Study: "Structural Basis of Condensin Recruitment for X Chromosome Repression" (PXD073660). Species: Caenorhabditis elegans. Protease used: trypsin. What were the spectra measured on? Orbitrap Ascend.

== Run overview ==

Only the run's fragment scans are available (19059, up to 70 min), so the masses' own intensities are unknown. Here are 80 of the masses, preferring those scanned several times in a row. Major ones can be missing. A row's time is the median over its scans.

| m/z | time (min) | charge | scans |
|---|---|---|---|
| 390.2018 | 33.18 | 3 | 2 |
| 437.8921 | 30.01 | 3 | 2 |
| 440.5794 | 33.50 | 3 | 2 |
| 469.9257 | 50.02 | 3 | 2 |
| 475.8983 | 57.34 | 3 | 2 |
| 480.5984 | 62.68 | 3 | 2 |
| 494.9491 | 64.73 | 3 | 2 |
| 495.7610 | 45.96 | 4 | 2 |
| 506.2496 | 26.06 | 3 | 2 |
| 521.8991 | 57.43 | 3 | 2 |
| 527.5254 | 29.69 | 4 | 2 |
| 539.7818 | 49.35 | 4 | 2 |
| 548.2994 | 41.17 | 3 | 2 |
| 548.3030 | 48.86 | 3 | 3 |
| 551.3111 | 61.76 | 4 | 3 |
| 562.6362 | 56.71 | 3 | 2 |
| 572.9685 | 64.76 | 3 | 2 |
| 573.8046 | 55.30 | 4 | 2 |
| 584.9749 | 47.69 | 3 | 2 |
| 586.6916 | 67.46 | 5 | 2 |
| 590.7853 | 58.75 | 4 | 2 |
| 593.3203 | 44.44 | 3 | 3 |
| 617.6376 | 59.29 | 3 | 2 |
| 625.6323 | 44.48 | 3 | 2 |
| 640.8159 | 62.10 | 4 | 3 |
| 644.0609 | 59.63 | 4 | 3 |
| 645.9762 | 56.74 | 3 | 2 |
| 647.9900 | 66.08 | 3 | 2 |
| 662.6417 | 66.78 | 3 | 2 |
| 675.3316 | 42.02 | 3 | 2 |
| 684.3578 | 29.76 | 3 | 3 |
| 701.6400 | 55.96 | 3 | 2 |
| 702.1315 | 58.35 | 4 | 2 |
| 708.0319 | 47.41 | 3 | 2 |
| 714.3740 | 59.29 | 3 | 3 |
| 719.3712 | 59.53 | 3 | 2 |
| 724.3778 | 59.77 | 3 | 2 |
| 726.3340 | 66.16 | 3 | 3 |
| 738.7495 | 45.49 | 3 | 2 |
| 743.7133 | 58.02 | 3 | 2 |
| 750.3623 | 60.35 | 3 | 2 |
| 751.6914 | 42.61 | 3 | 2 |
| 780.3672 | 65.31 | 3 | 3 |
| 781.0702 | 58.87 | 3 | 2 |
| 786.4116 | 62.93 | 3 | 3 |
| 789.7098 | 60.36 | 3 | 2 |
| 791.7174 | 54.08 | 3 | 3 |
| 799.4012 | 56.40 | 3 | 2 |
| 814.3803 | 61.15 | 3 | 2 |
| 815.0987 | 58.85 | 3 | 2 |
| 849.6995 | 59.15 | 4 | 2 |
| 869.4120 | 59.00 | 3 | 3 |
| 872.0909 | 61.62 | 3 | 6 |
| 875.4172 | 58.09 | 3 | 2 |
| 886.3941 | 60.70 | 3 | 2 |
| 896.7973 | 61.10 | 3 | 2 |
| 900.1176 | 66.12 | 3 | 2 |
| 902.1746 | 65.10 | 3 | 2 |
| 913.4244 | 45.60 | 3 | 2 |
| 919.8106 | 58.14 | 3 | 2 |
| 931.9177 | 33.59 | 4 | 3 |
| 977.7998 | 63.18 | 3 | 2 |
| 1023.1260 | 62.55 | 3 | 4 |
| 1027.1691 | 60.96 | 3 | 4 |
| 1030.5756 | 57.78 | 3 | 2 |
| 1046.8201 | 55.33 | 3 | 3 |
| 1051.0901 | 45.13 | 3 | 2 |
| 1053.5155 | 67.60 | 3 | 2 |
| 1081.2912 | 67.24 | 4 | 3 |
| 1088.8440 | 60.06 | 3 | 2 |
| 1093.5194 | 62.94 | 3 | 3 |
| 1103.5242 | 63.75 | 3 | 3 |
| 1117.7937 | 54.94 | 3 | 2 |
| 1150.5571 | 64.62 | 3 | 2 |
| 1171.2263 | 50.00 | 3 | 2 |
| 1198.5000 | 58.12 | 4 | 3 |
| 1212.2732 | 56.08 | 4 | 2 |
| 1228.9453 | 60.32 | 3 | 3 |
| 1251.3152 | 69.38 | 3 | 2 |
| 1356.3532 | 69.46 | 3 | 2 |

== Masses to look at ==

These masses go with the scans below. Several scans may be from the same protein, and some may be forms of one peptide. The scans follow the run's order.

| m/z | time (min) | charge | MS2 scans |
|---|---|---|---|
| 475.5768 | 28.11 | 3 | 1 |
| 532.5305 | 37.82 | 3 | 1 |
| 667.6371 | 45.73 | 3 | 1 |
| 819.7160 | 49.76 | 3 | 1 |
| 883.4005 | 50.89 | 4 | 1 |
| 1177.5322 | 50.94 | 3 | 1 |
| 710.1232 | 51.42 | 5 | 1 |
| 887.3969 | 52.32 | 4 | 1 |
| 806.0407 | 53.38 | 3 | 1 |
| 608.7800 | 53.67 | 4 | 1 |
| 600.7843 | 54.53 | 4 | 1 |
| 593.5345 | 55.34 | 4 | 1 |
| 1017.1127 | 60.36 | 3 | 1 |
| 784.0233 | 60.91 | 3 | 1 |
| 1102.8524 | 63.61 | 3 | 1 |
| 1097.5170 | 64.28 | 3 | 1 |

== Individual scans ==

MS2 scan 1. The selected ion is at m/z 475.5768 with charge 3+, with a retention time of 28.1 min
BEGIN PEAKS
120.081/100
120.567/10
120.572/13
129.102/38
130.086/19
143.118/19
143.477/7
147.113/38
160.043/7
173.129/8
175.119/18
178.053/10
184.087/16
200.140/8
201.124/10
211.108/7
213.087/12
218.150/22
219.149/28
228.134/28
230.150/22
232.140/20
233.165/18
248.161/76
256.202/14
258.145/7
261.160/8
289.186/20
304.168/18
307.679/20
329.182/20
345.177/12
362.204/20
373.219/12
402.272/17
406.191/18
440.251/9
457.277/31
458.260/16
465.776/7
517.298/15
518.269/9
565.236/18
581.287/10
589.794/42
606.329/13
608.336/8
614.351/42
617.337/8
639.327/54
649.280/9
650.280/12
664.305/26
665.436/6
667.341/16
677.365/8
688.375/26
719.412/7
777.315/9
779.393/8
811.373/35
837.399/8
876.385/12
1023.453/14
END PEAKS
Possible sequences: none found

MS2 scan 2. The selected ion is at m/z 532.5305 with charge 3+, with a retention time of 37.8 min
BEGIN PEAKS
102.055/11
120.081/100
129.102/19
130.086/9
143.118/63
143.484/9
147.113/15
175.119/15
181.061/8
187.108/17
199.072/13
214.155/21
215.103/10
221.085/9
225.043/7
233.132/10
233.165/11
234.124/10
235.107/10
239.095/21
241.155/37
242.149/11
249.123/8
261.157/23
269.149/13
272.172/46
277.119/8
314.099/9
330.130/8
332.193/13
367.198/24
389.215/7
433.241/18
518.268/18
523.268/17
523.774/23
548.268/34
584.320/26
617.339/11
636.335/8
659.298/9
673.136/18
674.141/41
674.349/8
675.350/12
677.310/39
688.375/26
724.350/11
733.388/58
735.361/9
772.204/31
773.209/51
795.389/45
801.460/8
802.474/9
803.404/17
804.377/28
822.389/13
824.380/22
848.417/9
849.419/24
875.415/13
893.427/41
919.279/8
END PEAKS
Possible sequences:
- M[Oxidation]LEDDVFEDTANK + an iron(III) ion in place of three protons (+52.911 Da) (site open) - 0.90
Source protein: Chromosome condensation protein dpy-27 (dpy-27, P48996)
Fragment ions: immonium F = 120.081 | y6 = 677.310 | y5 = 548.268 | b6 = 772.204 | y2 = 261.157 | y7 = 824.380 | y1-H2O = 129.102 | b5 = 673.136 | y4 = 433.241 | y1 = 147.113 | y3 = 332.193 | immonium E = 102.055 | a2 = 233.132 | y6-H2O = 659.298 | y1-NH3 = 130.086 | b7 = 919.279

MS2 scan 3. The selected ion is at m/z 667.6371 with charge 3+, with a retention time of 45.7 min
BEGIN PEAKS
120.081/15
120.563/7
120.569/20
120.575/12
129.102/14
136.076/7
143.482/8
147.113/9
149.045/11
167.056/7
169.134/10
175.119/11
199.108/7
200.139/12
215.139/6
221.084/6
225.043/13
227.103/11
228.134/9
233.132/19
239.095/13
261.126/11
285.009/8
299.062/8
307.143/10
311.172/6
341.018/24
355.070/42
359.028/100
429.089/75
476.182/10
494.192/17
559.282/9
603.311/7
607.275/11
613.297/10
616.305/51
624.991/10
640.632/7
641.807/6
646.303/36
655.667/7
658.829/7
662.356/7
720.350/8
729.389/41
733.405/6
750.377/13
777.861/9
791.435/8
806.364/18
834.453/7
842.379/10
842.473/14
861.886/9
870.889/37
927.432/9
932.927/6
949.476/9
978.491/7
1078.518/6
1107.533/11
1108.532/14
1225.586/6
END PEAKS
Possible sequences:
- M[Oxidation]LED[Carbamidomethyl]DVFEDTANKIC[Carbamidomethyl]K - 0.40
- M[Oxidation]LE[Carbamidomethyl]DDVFEDTANKIC[Carbamidomethyl]K - 0.20
- M[Oxidation]LEDD[Carbamidomethyl]VFEDTANKIC[Carbamidomethyl]K - 0.15
Same sequence; the site is what is uncertain.
Source protein: Chromosome condensation protein dpy-27 (dpy-27, P48996), if the peptide is right
Fragment ions (first sequence): y14++ = 870.889 | prec-CH4SO+++ = 646.303 | a2 = 233.132 | y13++ = 806.364 | immonium F = 120.081 | y1-H2O = 129.102 | b2 = 261.126 | y10++ = 613.297 | y2 = 307.143 | y15++ = 927.432 | y8 = 949.476 | y14-H2O++ = 861.886 | y1 = 147.113 | y12++ = 720.350 | y7 = 834.453 | y6 = 733.405 | y9 = 1078.518 | y10 = 1225.586

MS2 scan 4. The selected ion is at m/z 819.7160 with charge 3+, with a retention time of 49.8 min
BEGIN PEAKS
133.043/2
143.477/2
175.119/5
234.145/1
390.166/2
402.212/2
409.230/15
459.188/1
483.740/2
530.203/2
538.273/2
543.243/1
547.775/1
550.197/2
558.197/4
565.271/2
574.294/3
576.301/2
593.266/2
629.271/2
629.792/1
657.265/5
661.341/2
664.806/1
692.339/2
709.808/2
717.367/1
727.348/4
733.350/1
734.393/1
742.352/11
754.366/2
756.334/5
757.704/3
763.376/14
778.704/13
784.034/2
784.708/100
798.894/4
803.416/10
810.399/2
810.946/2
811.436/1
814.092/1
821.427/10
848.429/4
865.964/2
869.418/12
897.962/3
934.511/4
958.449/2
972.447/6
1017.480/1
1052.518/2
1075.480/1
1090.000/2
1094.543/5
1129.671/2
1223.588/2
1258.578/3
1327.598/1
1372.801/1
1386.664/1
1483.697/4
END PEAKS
Possible sequences:
- M[Oxidation]TDGHVVLPYEC[Carbamidomethyl]ISM[Carbamidomethyl]IEPHR - 0.65
Source protein: Chromosome condensation protein dpy-27 (dpy-27, P48996), if the peptide is right
Fragment ions: y3 = 409.230 | b8 = 869.418 | y1 = 175.119 | b7 = 756.334 | b6 = 657.265 | b5 = 558.197 | b11 = 1258.578 | y4 = 538.273 | b7-CH4SO = 692.339 | b6-CH4SO = 593.266 | a5 = 530.203 | a6 = 629.271 | b12++ = 709.808 | b9++ = 483.740 | immonium C(cam) = 133.043 | b10++ = 565.271 | y10++ = 664.806 | b11++ = 629.792

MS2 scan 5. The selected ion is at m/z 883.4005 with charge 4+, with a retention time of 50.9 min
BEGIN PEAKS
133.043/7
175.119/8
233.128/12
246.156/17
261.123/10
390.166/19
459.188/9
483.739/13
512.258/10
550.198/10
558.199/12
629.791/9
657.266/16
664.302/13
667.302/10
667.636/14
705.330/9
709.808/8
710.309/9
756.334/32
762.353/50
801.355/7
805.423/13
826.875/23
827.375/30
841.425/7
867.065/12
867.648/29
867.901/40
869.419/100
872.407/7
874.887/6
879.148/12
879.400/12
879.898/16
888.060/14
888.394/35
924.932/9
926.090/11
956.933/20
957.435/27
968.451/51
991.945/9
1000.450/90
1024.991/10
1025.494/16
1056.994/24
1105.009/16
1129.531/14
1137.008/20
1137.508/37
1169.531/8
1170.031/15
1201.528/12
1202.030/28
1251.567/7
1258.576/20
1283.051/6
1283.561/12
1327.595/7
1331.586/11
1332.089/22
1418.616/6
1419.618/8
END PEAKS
Possible sequences:
- M[Oxidation]TDGHVVLPYEC[Carbamidomethyl]ISM[Oxidation]IEPHREAYEEHEAR - 0.99
Source protein: Chromosome condensation protein dpy-27 (dpy-27, P48996)
Fragment ions: b8 = 869.419 | y16++ = 1000.450 | y16-CH4SO++ = 968.451 | y12++ = 762.353 | y18++ isotope = 1137.508 | y21+++ isotope = 888.394 | b7 = 756.334 | y13++ isotope = 827.375 | y19++ isotope = 1202.030 | y15++ isotope = 957.435 | y17++ = 1056.994 | y13++ = 826.875 | y21++ isotope = 1332.089 | y18++ = 1137.008 | b11 = 1258.576 | y15++ = 956.933 | int(PYE) = 390.166 | y2 = 246.156 | y18-CH4SO++ = 1105.009 | y17-CH4SO++ isotope = 1025.494 | b6 = 657.266 | y19-CH4SO++ isotope = 1170.031 | y21+++ = 888.060 | b10 = 1129.531 | y16+++ isotope = 667.636 | b9++ = 483.739 | b8-CH4SO = 805.423 | prec-NH3++++ = 879.148 | int(PY-CO) = 233.128 | prec-NH3++++ isotope = 879.400 | y19++ = 1201.528 | b5 = 558.199 | y20++ isotope = 1283.561 | y21++ = 1331.586 | int(PY) = 261.123 | y17-CH4SO++ = 1024.991 | y4 = 512.258 | int(PYEC[Carbamidomethyl]) = 550.198 | y16+++ = 667.302 | y15-CH4SO++ = 924.932 | b11++ = 629.791 | y16-NH3++ = 991.945 | b12++ isotope = 710.309 | b12++ = 709.808 | b12 isotope = 1419.618 | y19-CH4SO++ = 1169.531 | y1 = 175.119 | a8 = 841.425 | immonium C(cam) = 133.043 | y19+++ = 801.355 | y20++ = 1283.051 | b12 = 1418.616

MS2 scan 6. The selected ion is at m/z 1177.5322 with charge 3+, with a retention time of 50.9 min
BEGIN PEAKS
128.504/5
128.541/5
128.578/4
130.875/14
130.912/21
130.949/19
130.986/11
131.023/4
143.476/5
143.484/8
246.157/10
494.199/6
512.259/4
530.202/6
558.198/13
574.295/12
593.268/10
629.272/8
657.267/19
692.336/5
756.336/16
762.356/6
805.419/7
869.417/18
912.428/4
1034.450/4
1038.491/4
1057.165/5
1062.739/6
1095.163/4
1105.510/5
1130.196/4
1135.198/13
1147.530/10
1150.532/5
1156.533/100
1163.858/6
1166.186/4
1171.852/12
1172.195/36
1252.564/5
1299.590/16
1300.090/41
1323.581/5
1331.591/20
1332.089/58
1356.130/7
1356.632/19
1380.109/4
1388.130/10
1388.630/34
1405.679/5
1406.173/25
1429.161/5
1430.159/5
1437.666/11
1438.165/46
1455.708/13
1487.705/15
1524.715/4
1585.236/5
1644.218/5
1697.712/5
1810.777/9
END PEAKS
The same neutral mass as scan 5, at another charge and at about the same time. Shared peaks include that scan's b5, b6, b7, b8, y2, y4, y12++ and y21++.
Possible sequences:
- M[Oxidation]TDGHVVLPYEC[Carbamidomethyl]ISM[Oxidation]IEPHREAYEEHEAR - 0.90
Source protein: Chromosome condensation protein dpy-27 (dpy-27, P48996)
Fragment ions: y21++ isotope = 1332.089 | b22++ isotope = 1300.090 | prec-NH3+++ isotope = 1172.195 | y21++ = 1331.591 | y22-CH4SO++ isotope = 1356.632 | b6 = 657.267 | b8 = 869.417 | b7 = 756.336 | b22++ = 1299.590 | b5 = 558.198 | prec-NH3+++ = 1171.852 | y23++ = 1437.666 | y22++ = 1388.130 | y2 = 246.157 | b6-CH4SO = 593.268 | a6 = 629.272 | b8-CH4SO = 805.419 | y22-CH4SO++ = 1356.130 | a5 = 530.202 | b5-CH4SO = 494.199 | y12++ = 762.356 | b7-CH4SO = 692.336 | y23-NH3++ = 1429.161 | y4 = 512.259

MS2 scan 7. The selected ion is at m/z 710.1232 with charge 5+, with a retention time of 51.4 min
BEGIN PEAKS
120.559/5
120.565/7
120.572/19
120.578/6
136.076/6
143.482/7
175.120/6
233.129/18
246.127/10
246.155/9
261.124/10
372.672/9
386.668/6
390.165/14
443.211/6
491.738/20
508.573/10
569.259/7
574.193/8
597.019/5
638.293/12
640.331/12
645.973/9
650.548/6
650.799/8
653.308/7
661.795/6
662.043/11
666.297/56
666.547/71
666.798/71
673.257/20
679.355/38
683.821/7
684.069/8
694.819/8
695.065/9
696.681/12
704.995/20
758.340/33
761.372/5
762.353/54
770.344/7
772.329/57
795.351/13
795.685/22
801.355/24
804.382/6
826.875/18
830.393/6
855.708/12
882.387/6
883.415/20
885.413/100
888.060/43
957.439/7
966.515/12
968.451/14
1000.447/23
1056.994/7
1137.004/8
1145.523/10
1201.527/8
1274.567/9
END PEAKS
Relative to scan 6, this peptide measures about 16.00 Da heavier. Shared peaks include scan 6's y2 and y12++. Shifted by that mass: that scan's b5 to 574.193, b6 to 673.257, b7 to 772.329, b8 to 885.413.
Possible sequences:
- M[Dioxidation]TDGHVVLPYEC[Carbamidomethyl]ISM[Oxidation]IEPHREAYEEHEAR - 0.80
Source protein: Chromosome condensation protein dpy-27 (dpy-27, P48996), if the peptide is right
Fragment ions: b8 = 885.413 | b7 = 772.329 | y12++ = 762.353 | y21+++ = 888.060 | y18+++ = 758.340 | y19+++ = 801.355 | y16++ = 1000.447 | b6 = 673.257 | y14++ = 883.415 | y17+++ = 704.995 | b9++ = 491.738 | y13++ = 826.875 | int(PY-CO) = 233.129 | y16-CH4SO++ = 968.451 | int(PYE) = 390.165 | y20+++ = 855.708 | y15+++ = 638.293 | int(PY) = 261.124 | b10 = 1145.523 | y12+++ = 508.573 | y2 = 246.155 | b11 = 1274.567 | y18++ = 1137.004 | b5 = 574.193 | y19++ = 1201.527 | y17++ = 1056.994 | y6 = 770.344 | b7++ = 386.668 | b8++ = 443.211 | y1 = 175.120 | b15-H2O++ = 882.387 | immonium Y = 136.076

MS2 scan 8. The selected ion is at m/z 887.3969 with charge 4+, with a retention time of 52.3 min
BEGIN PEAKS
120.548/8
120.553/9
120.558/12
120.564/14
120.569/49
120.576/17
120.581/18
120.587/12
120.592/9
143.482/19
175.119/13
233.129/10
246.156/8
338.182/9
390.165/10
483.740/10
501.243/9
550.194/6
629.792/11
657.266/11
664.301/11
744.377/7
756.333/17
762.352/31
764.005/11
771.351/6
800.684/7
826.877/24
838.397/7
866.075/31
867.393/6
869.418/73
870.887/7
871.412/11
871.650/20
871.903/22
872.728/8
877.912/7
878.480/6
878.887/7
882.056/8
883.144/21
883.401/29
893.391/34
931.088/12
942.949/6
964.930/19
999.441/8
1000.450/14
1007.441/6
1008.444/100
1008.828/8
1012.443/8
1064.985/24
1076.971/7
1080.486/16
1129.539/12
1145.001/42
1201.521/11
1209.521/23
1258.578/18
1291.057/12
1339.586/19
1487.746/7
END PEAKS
Compared with scan 6, the neutral mass is about 15.98 Da heavier. Recurring here: scan 6's b6, b7, b8, y2 and y12++. Shifted by that mass, divided by the ion's charge: that scan's y21++ to 1339.586.
Possible sequences:
- M[Oxidation]TDGHVVLPYEC[Carbamidomethyl]ISM[Dioxidation]IEPHREAYEEHEAR - 0.85
Source protein: Chromosome condensation protein dpy-27 (dpy-27, P48996)
Fragment ions: y16++ = 1008.444 | b8 = 869.418 | y18++ = 1145.001 | y21+++ = 893.391 | y12++ = 762.352 | prec-NH3++++ isotope = 883.401 | y17++ = 1064.985 | y13++ = 826.877 | y19++ = 1209.521 | prec-NH3++++ = 883.144 | y15++ = 964.930 | y21++ = 1339.586 | b11 = 1258.578 | b7 = 756.333 | y1 = 175.119 | b10 = 1129.539 | y22+++ = 931.088 | y20++ = 1291.057 | b6 = 657.266 | b11++ = 629.792 | b9++ = 483.740 | int(PYE) = 390.165 | b17++ = 1012.443 | y2 = 246.156 | y16-H2O++ = 999.441 | int(PYEC[Carbamidomethyl]) = 550.194

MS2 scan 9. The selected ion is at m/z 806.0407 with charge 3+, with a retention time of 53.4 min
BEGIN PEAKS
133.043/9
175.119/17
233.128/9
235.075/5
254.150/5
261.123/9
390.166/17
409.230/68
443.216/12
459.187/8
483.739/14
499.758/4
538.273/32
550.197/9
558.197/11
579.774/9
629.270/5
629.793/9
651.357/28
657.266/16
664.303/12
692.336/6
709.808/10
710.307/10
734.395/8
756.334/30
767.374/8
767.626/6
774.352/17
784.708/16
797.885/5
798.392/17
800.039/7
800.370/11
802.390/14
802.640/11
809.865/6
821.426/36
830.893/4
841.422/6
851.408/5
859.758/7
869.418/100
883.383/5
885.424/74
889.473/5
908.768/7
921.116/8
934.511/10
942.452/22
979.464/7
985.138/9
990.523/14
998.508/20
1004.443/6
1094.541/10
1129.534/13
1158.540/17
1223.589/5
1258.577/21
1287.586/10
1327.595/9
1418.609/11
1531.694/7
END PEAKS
Relative to scan 5, the neutral mass is about 1114.47 Da lighter. Recurring here: that scan's b8, b9++, b10, b11, b11++, b12, b12++ and y1. Shifted by that mass, divided by the ion's charge: that scan's y16++ to 443.216 (y7++ here), y17++ to 499.758 (y8++ here), y18++ to 579.774 (y9++ here), y21++ to 774.352 (y12++ here).
Possible sequences:
- M[Oxidation]TDGHVVLPYEC[Carbamidomethyl]ISM[Oxidation]IEPHR - 0.99
Source protein: Chromosome condensation protein dpy-27 (dpy-27, P48996)
Fragment ions: b8 = 869.418 | y7 = 885.424 | y3 = 409.230 | y7-CH4SO = 821.426 | y4 = 538.273 | b7 = 756.334 | y5 = 651.357 | b11 = 1258.577 | y8 = 998.508 | y6 = 798.392 | y12++ = 774.352 | int(PYE) = 390.166 | y9 = 1158.540 | y1 = 175.119 | prec-CH4SO+++ = 784.708 | b6 = 657.266 | b9++ = 483.739 | b10 = 1129.534 | y7++ = 443.216 | b5 = 558.197 | prec-NH3+++ = 800.370 | b12 = 1418.609 | b12++ isotope = 710.307 | y8-CH4SO = 934.511 | y9-CH4SO = 1094.541 | b12++ = 709.808 | y10 = 1287.586 | immonium C(cam) = 133.043 | y4-NH3++ = 261.123 | b11++ = 629.793 | int(PYEC[Carbamidomethyl]) = 550.197 | y9++ = 579.774 | y6-CH4SO = 734.395 | b13 = 1531.694 | prec-H2O+++ = 800.039 | b17++ = 1004.443 | b14++ = 809.865 | a8 = 841.422 | b7-CH4SO = 692.336 | b8-H2O = 851.408 | y10-CH4SO = 1223.589 | a6 = 629.270 | b15++ = 883.383 | int(SM[Oxidation]) = 235.075 | y8++ = 499.758 | y13++ = 830.893

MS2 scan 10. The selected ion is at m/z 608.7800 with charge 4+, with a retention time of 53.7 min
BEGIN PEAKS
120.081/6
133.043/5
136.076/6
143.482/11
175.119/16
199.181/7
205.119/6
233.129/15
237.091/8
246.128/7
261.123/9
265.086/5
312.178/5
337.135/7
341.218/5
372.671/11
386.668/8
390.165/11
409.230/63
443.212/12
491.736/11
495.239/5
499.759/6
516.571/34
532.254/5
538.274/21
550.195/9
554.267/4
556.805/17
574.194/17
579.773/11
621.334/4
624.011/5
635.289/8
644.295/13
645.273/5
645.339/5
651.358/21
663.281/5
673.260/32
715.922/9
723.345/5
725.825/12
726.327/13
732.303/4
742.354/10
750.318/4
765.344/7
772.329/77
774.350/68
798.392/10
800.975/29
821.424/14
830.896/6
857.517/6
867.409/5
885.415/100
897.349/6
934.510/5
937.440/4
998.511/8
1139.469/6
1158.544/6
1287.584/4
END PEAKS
Against scan 9, this peptide measures about 15.99 Da heavier. Recurring here: scan 9's y5, y6, y8, y8++, y9, y9++, y10 and y13++. Moved by the same mass, divided by the ion's charge: that scan's b5 to 574.194, b6 to 673.260, b7 to 772.329, b8 to 885.415, b9++ to 491.736.
Possible sequences:
- M[Dioxidation]TDGHVVLPYEC[Carbamidomethyl]ISM[Oxidation]IEPHR - 0.90
Source protein: Chromosome condensation protein dpy-27 (dpy-27, P48996)
Fragment ions: b8 = 885.415 | b7 = 772.329 | b13++ = 774.350 | y3 = 409.230 | y12+++ = 516.571 | b6 = 673.260 | y4 = 538.274 | y5 = 651.358 | b5 = 574.194 | y1 = 175.119 | int(PY-CO) = 233.129 | y7-CH4SO = 821.424 | y10++ = 644.295 | y11++ isotope = 726.327 | b8++ = 443.212 | y11++ = 725.825 | y9++ = 579.773 | int(PYE) = 390.165 | b9++ = 491.736 | y6 = 798.392 | int(PY) = 261.123 | int(PYEC[Carbamidomethyl]) = 550.195 | y8 = 998.511 | a2 = 237.091 | b7++ = 386.668 | y10-H2O++ = 635.289 | b13-H2O++ = 765.344 | b6++ = 337.135 | y8++ = 499.759 | y3++ = 205.119 | y9 = 1158.544 | immonium Y = 136.076 | y13++ = 830.896 | int(PYEC[Carbamidomethyl]I) = 663.281 | immonium C(cam) = 133.043 | b8-H2O = 867.409 | y18+++ = 723.345 | b2 = 265.086 | y8-CH4SO = 934.510 | y2 = 312.178 | int(PYEC[Carbamidomethyl]IS) = 750.318 | y10 = 1287.584 | y13+++ = 554.267

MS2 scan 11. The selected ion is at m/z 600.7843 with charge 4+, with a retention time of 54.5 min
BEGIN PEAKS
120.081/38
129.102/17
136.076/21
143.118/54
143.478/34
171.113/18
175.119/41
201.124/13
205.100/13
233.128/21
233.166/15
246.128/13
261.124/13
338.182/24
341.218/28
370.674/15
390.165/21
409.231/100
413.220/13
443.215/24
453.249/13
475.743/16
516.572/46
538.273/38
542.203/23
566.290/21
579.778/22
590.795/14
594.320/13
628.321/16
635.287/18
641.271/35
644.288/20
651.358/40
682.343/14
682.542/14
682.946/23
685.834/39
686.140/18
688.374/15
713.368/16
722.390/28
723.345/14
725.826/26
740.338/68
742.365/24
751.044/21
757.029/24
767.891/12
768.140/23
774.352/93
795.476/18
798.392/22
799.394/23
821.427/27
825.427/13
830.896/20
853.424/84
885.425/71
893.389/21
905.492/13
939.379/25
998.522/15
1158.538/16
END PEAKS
Relative to scan 9, the neutral mass is about 15.99 Da lighter. Shared peaks include scan 9's y5, y6, y7, y7++, y9, y9++, y12++ and y13++. Shifted by that mass, divided by the ion's charge: scan 9's b5 to 542.203, b6 to 641.271, b7 to 740.338, b8 to 853.424, b9++ to 475.743.
Possible sequences:
- MTDGHVVLPYEC[Carbamidomethyl]ISM[Oxidation]IEPHR - 0.99
Source protein: Chromosome condensation protein dpy-27 (dpy-27, P48996)
Fragment ions: y3 = 409.231 | y12++ = 774.352 | b8 = 853.424 | y7 = 885.425 | b7 = 740.338 | y12+++ = 516.572 | y1 = 175.119 | y5 = 651.358 | y4 = 538.273 | b6 = 641.271 | y7-CH4SO = 821.427 | y11++ = 725.826 | y7++ = 443.215 | y19+++ = 757.029 | b5 = 542.203 | y6 = 798.392 | y9++ = 579.778 | int(PYE) = 390.165 | immonium Y = 136.076 | y13++ = 830.896 | y10++ = 644.288 | y10-H2O++ = 635.287 | y9 = 1158.538 | b9++ = 475.743 | b7++ = 370.674 | y18+++ = 723.345 | a2 = 205.100 | a8 = 825.427 | int(IS) = 201.124 | y4-NH3++ = 261.124

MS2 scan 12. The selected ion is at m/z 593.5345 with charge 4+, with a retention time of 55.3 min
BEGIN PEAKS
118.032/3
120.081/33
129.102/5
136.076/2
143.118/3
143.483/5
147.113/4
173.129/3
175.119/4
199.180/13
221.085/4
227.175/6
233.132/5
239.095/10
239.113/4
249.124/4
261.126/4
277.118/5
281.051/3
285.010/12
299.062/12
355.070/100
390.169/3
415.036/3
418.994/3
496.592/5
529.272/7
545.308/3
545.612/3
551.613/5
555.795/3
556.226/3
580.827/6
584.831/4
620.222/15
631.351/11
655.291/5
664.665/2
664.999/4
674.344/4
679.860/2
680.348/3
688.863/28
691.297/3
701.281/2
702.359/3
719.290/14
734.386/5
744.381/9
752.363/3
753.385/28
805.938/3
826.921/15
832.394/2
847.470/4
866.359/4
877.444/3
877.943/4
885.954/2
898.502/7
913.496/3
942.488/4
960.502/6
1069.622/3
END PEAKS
Possible sequences:
- M[Oxidation]LEDDVFEDTANKIC[Carbamidomethyl]K[Carbamidomethyl]LEK - 0.50
- M[Oxidation]LEDDVFEDTANKIC[Carbamidomethyl]KLE[Carbamidomethyl]K - 0.20
Same sequence; the site is what is uncertain.
Source protein: Chromosome condensation protein dpy-27 (dpy-27, P48996), if the peptide is right
Fragment ions (first sequence): immonium F = 120.081 | y12++ = 753.385 | y11++ = 688.863 | b5 = 620.222 | y13++ = 826.921 | b6 = 719.290 | y10++ = 631.351 | y12-H2O++ = 744.381 | y9++ = 580.827 | y5 = 734.386 | y13+++ = 551.613 | a2 = 233.132 | b6-CH4SO = 655.291 | y1-H2O = 129.102 | int(FE) = 277.118 | y1 = 147.113 | b2 = 261.126 | int(FE-CO) = 249.124 | y6 = 847.470 | b7 = 866.359 | b3 = 390.169 | a6 = 691.297 | y11-NH3++ = 680.348 | y8++ = 545.308 | b5-CH4SO = 556.226 | y11-H2O++ = 679.860 | b6-H2O = 701.281

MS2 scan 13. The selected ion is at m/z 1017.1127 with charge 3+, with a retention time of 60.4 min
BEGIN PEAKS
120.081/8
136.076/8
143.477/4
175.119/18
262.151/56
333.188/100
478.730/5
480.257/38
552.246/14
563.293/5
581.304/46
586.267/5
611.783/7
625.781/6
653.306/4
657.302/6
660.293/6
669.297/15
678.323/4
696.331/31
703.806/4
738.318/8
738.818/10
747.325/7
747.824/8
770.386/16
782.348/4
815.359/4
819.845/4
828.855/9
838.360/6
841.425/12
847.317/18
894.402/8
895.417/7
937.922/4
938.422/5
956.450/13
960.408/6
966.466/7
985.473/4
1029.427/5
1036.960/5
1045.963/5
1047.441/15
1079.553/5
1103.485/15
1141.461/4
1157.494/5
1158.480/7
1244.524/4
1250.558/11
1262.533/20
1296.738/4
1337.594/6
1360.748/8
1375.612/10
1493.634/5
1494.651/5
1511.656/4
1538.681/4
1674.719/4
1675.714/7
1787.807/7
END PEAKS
Possible sequences: not identified

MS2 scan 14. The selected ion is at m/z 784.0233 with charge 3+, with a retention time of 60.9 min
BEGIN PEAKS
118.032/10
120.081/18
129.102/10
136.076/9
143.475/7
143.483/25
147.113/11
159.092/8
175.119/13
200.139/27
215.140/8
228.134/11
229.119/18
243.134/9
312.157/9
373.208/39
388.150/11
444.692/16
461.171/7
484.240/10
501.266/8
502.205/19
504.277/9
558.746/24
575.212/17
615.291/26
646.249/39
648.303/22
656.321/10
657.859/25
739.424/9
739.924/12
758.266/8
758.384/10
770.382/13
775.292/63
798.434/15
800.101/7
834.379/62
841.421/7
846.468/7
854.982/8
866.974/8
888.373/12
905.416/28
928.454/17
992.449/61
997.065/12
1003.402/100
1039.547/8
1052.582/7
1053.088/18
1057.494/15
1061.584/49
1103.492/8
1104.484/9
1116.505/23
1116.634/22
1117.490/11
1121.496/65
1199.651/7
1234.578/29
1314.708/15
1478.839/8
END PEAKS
Possible sequences:
- [Acetyl]-TMADNAELDIIESAWM[Oxidation]QPEK - 0.35
Source protein: Chromosome condensation protein dpy-27 (dpy-27, P48996), if the peptide is right
Fragment ions: b9 = 1003.402 | y9 = 1121.496 | b7 = 775.292 | y6 = 834.379 | y8 = 992.449 | y3 = 373.208 | b6 = 646.249 | y10 = 1234.578 | y7 = 905.416 | y5 = 648.303 | int(LD) = 229.119 | b5 = 575.212 | y8-CH4SO = 928.454 | y9-CH4SO = 1057.494 | y6-CH4SO = 770.382 | b8 = 888.373 | y1 = 147.113 | y1-H2O = 129.102 | y4-NH3 = 484.240 | int(EL) = 243.134 | y4 = 501.266 | y9-H2O = 1103.492 | immonium W = 159.092 | int(EL-CO) = 215.140 | b7-NH3 = 758.266 | y7-CH4SO = 841.421 | b4 = 461.171

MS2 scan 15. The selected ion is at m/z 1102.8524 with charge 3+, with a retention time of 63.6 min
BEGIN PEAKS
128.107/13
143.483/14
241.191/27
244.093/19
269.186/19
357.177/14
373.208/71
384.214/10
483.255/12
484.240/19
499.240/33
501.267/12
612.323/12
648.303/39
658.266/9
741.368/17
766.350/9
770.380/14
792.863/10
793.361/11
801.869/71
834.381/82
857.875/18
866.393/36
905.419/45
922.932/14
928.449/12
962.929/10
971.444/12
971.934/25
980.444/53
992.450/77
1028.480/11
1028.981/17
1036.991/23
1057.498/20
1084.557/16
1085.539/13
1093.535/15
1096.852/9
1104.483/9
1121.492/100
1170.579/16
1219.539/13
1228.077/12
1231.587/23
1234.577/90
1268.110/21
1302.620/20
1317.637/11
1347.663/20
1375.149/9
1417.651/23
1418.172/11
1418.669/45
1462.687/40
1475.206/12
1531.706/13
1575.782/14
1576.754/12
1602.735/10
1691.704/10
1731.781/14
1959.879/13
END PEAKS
Possible sequences:
- IIDDLENK[Carboxymethyl]TMADNAELDIIESAWM[Oxidation]QPEK - 0.65
Source protein: Chromosome condensation protein dpy-27 (dpy-27, P48996), if the peptide is right
Fragment ions: y9 = 1121.492 | y10 = 1234.577 | y6 = 834.381 | y8 = 992.450 | b14++ = 801.869 | y3 = 373.208 | b17++ = 980.444 | y7 = 905.419 | y12 = 1462.687 | y5 = 648.303 | b15++ = 866.393 | b17-NH3++ = 971.934 | b12 = 1417.651 | b10 = 1231.587 | b18++ = 1036.991 | y9-CH4SO = 1057.498 | b11 = 1302.620 | y11 = 1347.663 | int(EN) = 244.093 | y4-NH3 = 484.240 | b15-NH3++ = 857.875 | b18-NH3++ isotope = 1028.981 | y10-CH4SO = 1170.579 | b19++ = 1093.535 | int(LEN) = 357.177 | b16++ = 922.932 | y6-CH4SO = 770.380 | y13 = 1575.782 | b15 = 1731.781 | b13 = 1531.706 | b17 = 1959.879 | b17-H2O++ = 971.444 | y8-CH4SO = 928.449 | y4 = 501.267 | y4-H2O = 483.255 | b22-H2O++ = 1228.077 | b18-NH3++ = 1028.480 | b14-NH3++ = 793.361 | b14 = 1602.735 | b14-H2O++ = 792.863 | b13++ = 766.350 | prec-H2O+++ = 1096.852

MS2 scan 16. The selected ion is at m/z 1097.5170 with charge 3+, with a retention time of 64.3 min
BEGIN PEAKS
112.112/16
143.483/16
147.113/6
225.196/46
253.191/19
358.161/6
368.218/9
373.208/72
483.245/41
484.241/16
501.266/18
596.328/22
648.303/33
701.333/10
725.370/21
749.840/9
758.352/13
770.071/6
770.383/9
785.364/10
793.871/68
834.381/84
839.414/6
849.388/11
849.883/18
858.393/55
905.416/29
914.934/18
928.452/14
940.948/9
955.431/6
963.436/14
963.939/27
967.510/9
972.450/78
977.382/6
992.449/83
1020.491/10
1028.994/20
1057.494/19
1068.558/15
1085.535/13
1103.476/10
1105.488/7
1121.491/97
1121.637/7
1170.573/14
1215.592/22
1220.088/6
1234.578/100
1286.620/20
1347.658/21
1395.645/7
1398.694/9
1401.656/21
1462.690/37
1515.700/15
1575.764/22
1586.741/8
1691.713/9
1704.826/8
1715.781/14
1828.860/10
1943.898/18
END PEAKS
Possible sequences: no confident match

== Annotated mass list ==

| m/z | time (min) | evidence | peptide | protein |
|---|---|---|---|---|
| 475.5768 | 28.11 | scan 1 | no label | - |
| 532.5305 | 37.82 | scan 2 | M[Oxidation]LEDDVFEDTANK + an iron(III) ion in place of three protons (+52.911 Da) (site open) | dpy-27 |
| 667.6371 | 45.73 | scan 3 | M[Oxidation]LED[Carbamidomethyl]DVFEDTANKIC[Carbamidomethyl]K (only a guess) | dpy-27, if the peptide is right |
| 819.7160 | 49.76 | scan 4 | M[Oxidation]TDGHVVLPYEC[Carbamidomethyl]ISM[Carbamidomethyl]IEPHR (uncertain) | dpy-27, if the peptide is right |
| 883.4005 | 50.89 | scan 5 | M[Oxidation]TDGHVVLPYEC[Carbamidomethyl]ISM[Oxidation]IEPHREAYEEHEAR | dpy-27 |
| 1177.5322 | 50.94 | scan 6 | M[Oxidation]TDGHVVLPYEC[Carbamidomethyl]ISM[Oxidation]IEPHREAYEEHEAR | dpy-27 |
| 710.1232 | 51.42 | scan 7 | M[Dioxidation]TDGHVVLPYEC[Carbamidomethyl]ISM[Oxidation]IEPHREAYEEHEAR (uncertain) | dpy-27, if the peptide is right |
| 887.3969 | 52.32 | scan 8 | M[Oxidation]TDGHVVLPYEC[Carbamidomethyl]ISM[Dioxidation]IEPHREAYEEHEAR | dpy-27 |
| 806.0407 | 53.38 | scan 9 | M[Oxidation]TDGHVVLPYEC[Carbamidomethyl]ISM[Oxidation]IEPHR | dpy-27 |
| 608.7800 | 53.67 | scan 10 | M[Dioxidation]TDGHVVLPYEC[Carbamidomethyl]ISM[Oxidation]IEPHR | dpy-27 |
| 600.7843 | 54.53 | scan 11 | MTDGHVVLPYEC[Carbamidomethyl]ISM[Oxidation]IEPHR | dpy-27 |
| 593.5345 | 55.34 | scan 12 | M[Oxidation]LEDDVFEDTANKIC[Carbamidomethyl]K[Carbamidomethyl]LEK (uncertain) | dpy-27, if the peptide is right |
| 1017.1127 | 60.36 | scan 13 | no label | - |
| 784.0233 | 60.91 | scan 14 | [Acetyl]-TMADNAELDIIESAWM[Oxidation]QPEK (only a guess) | dpy-27, if the peptide is right |
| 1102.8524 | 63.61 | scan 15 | IIDDLENK[Carboxymethyl]TMADNAELDIIESAWM[Oxidation]QPEK (uncertain) | dpy-27, if the peptide is right |
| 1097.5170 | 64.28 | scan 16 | no label | - |

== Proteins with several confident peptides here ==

- Scans 2, 5, 6, 8, 9, 10 and 11: 3 peptides of Chromosome condensation protein dpy-27 (dpy-27, P48996). These scans cover residues 1083-1124 of its 1469 residues. Scans 3, 4, 7, 12, 14 and 15 may belong here too.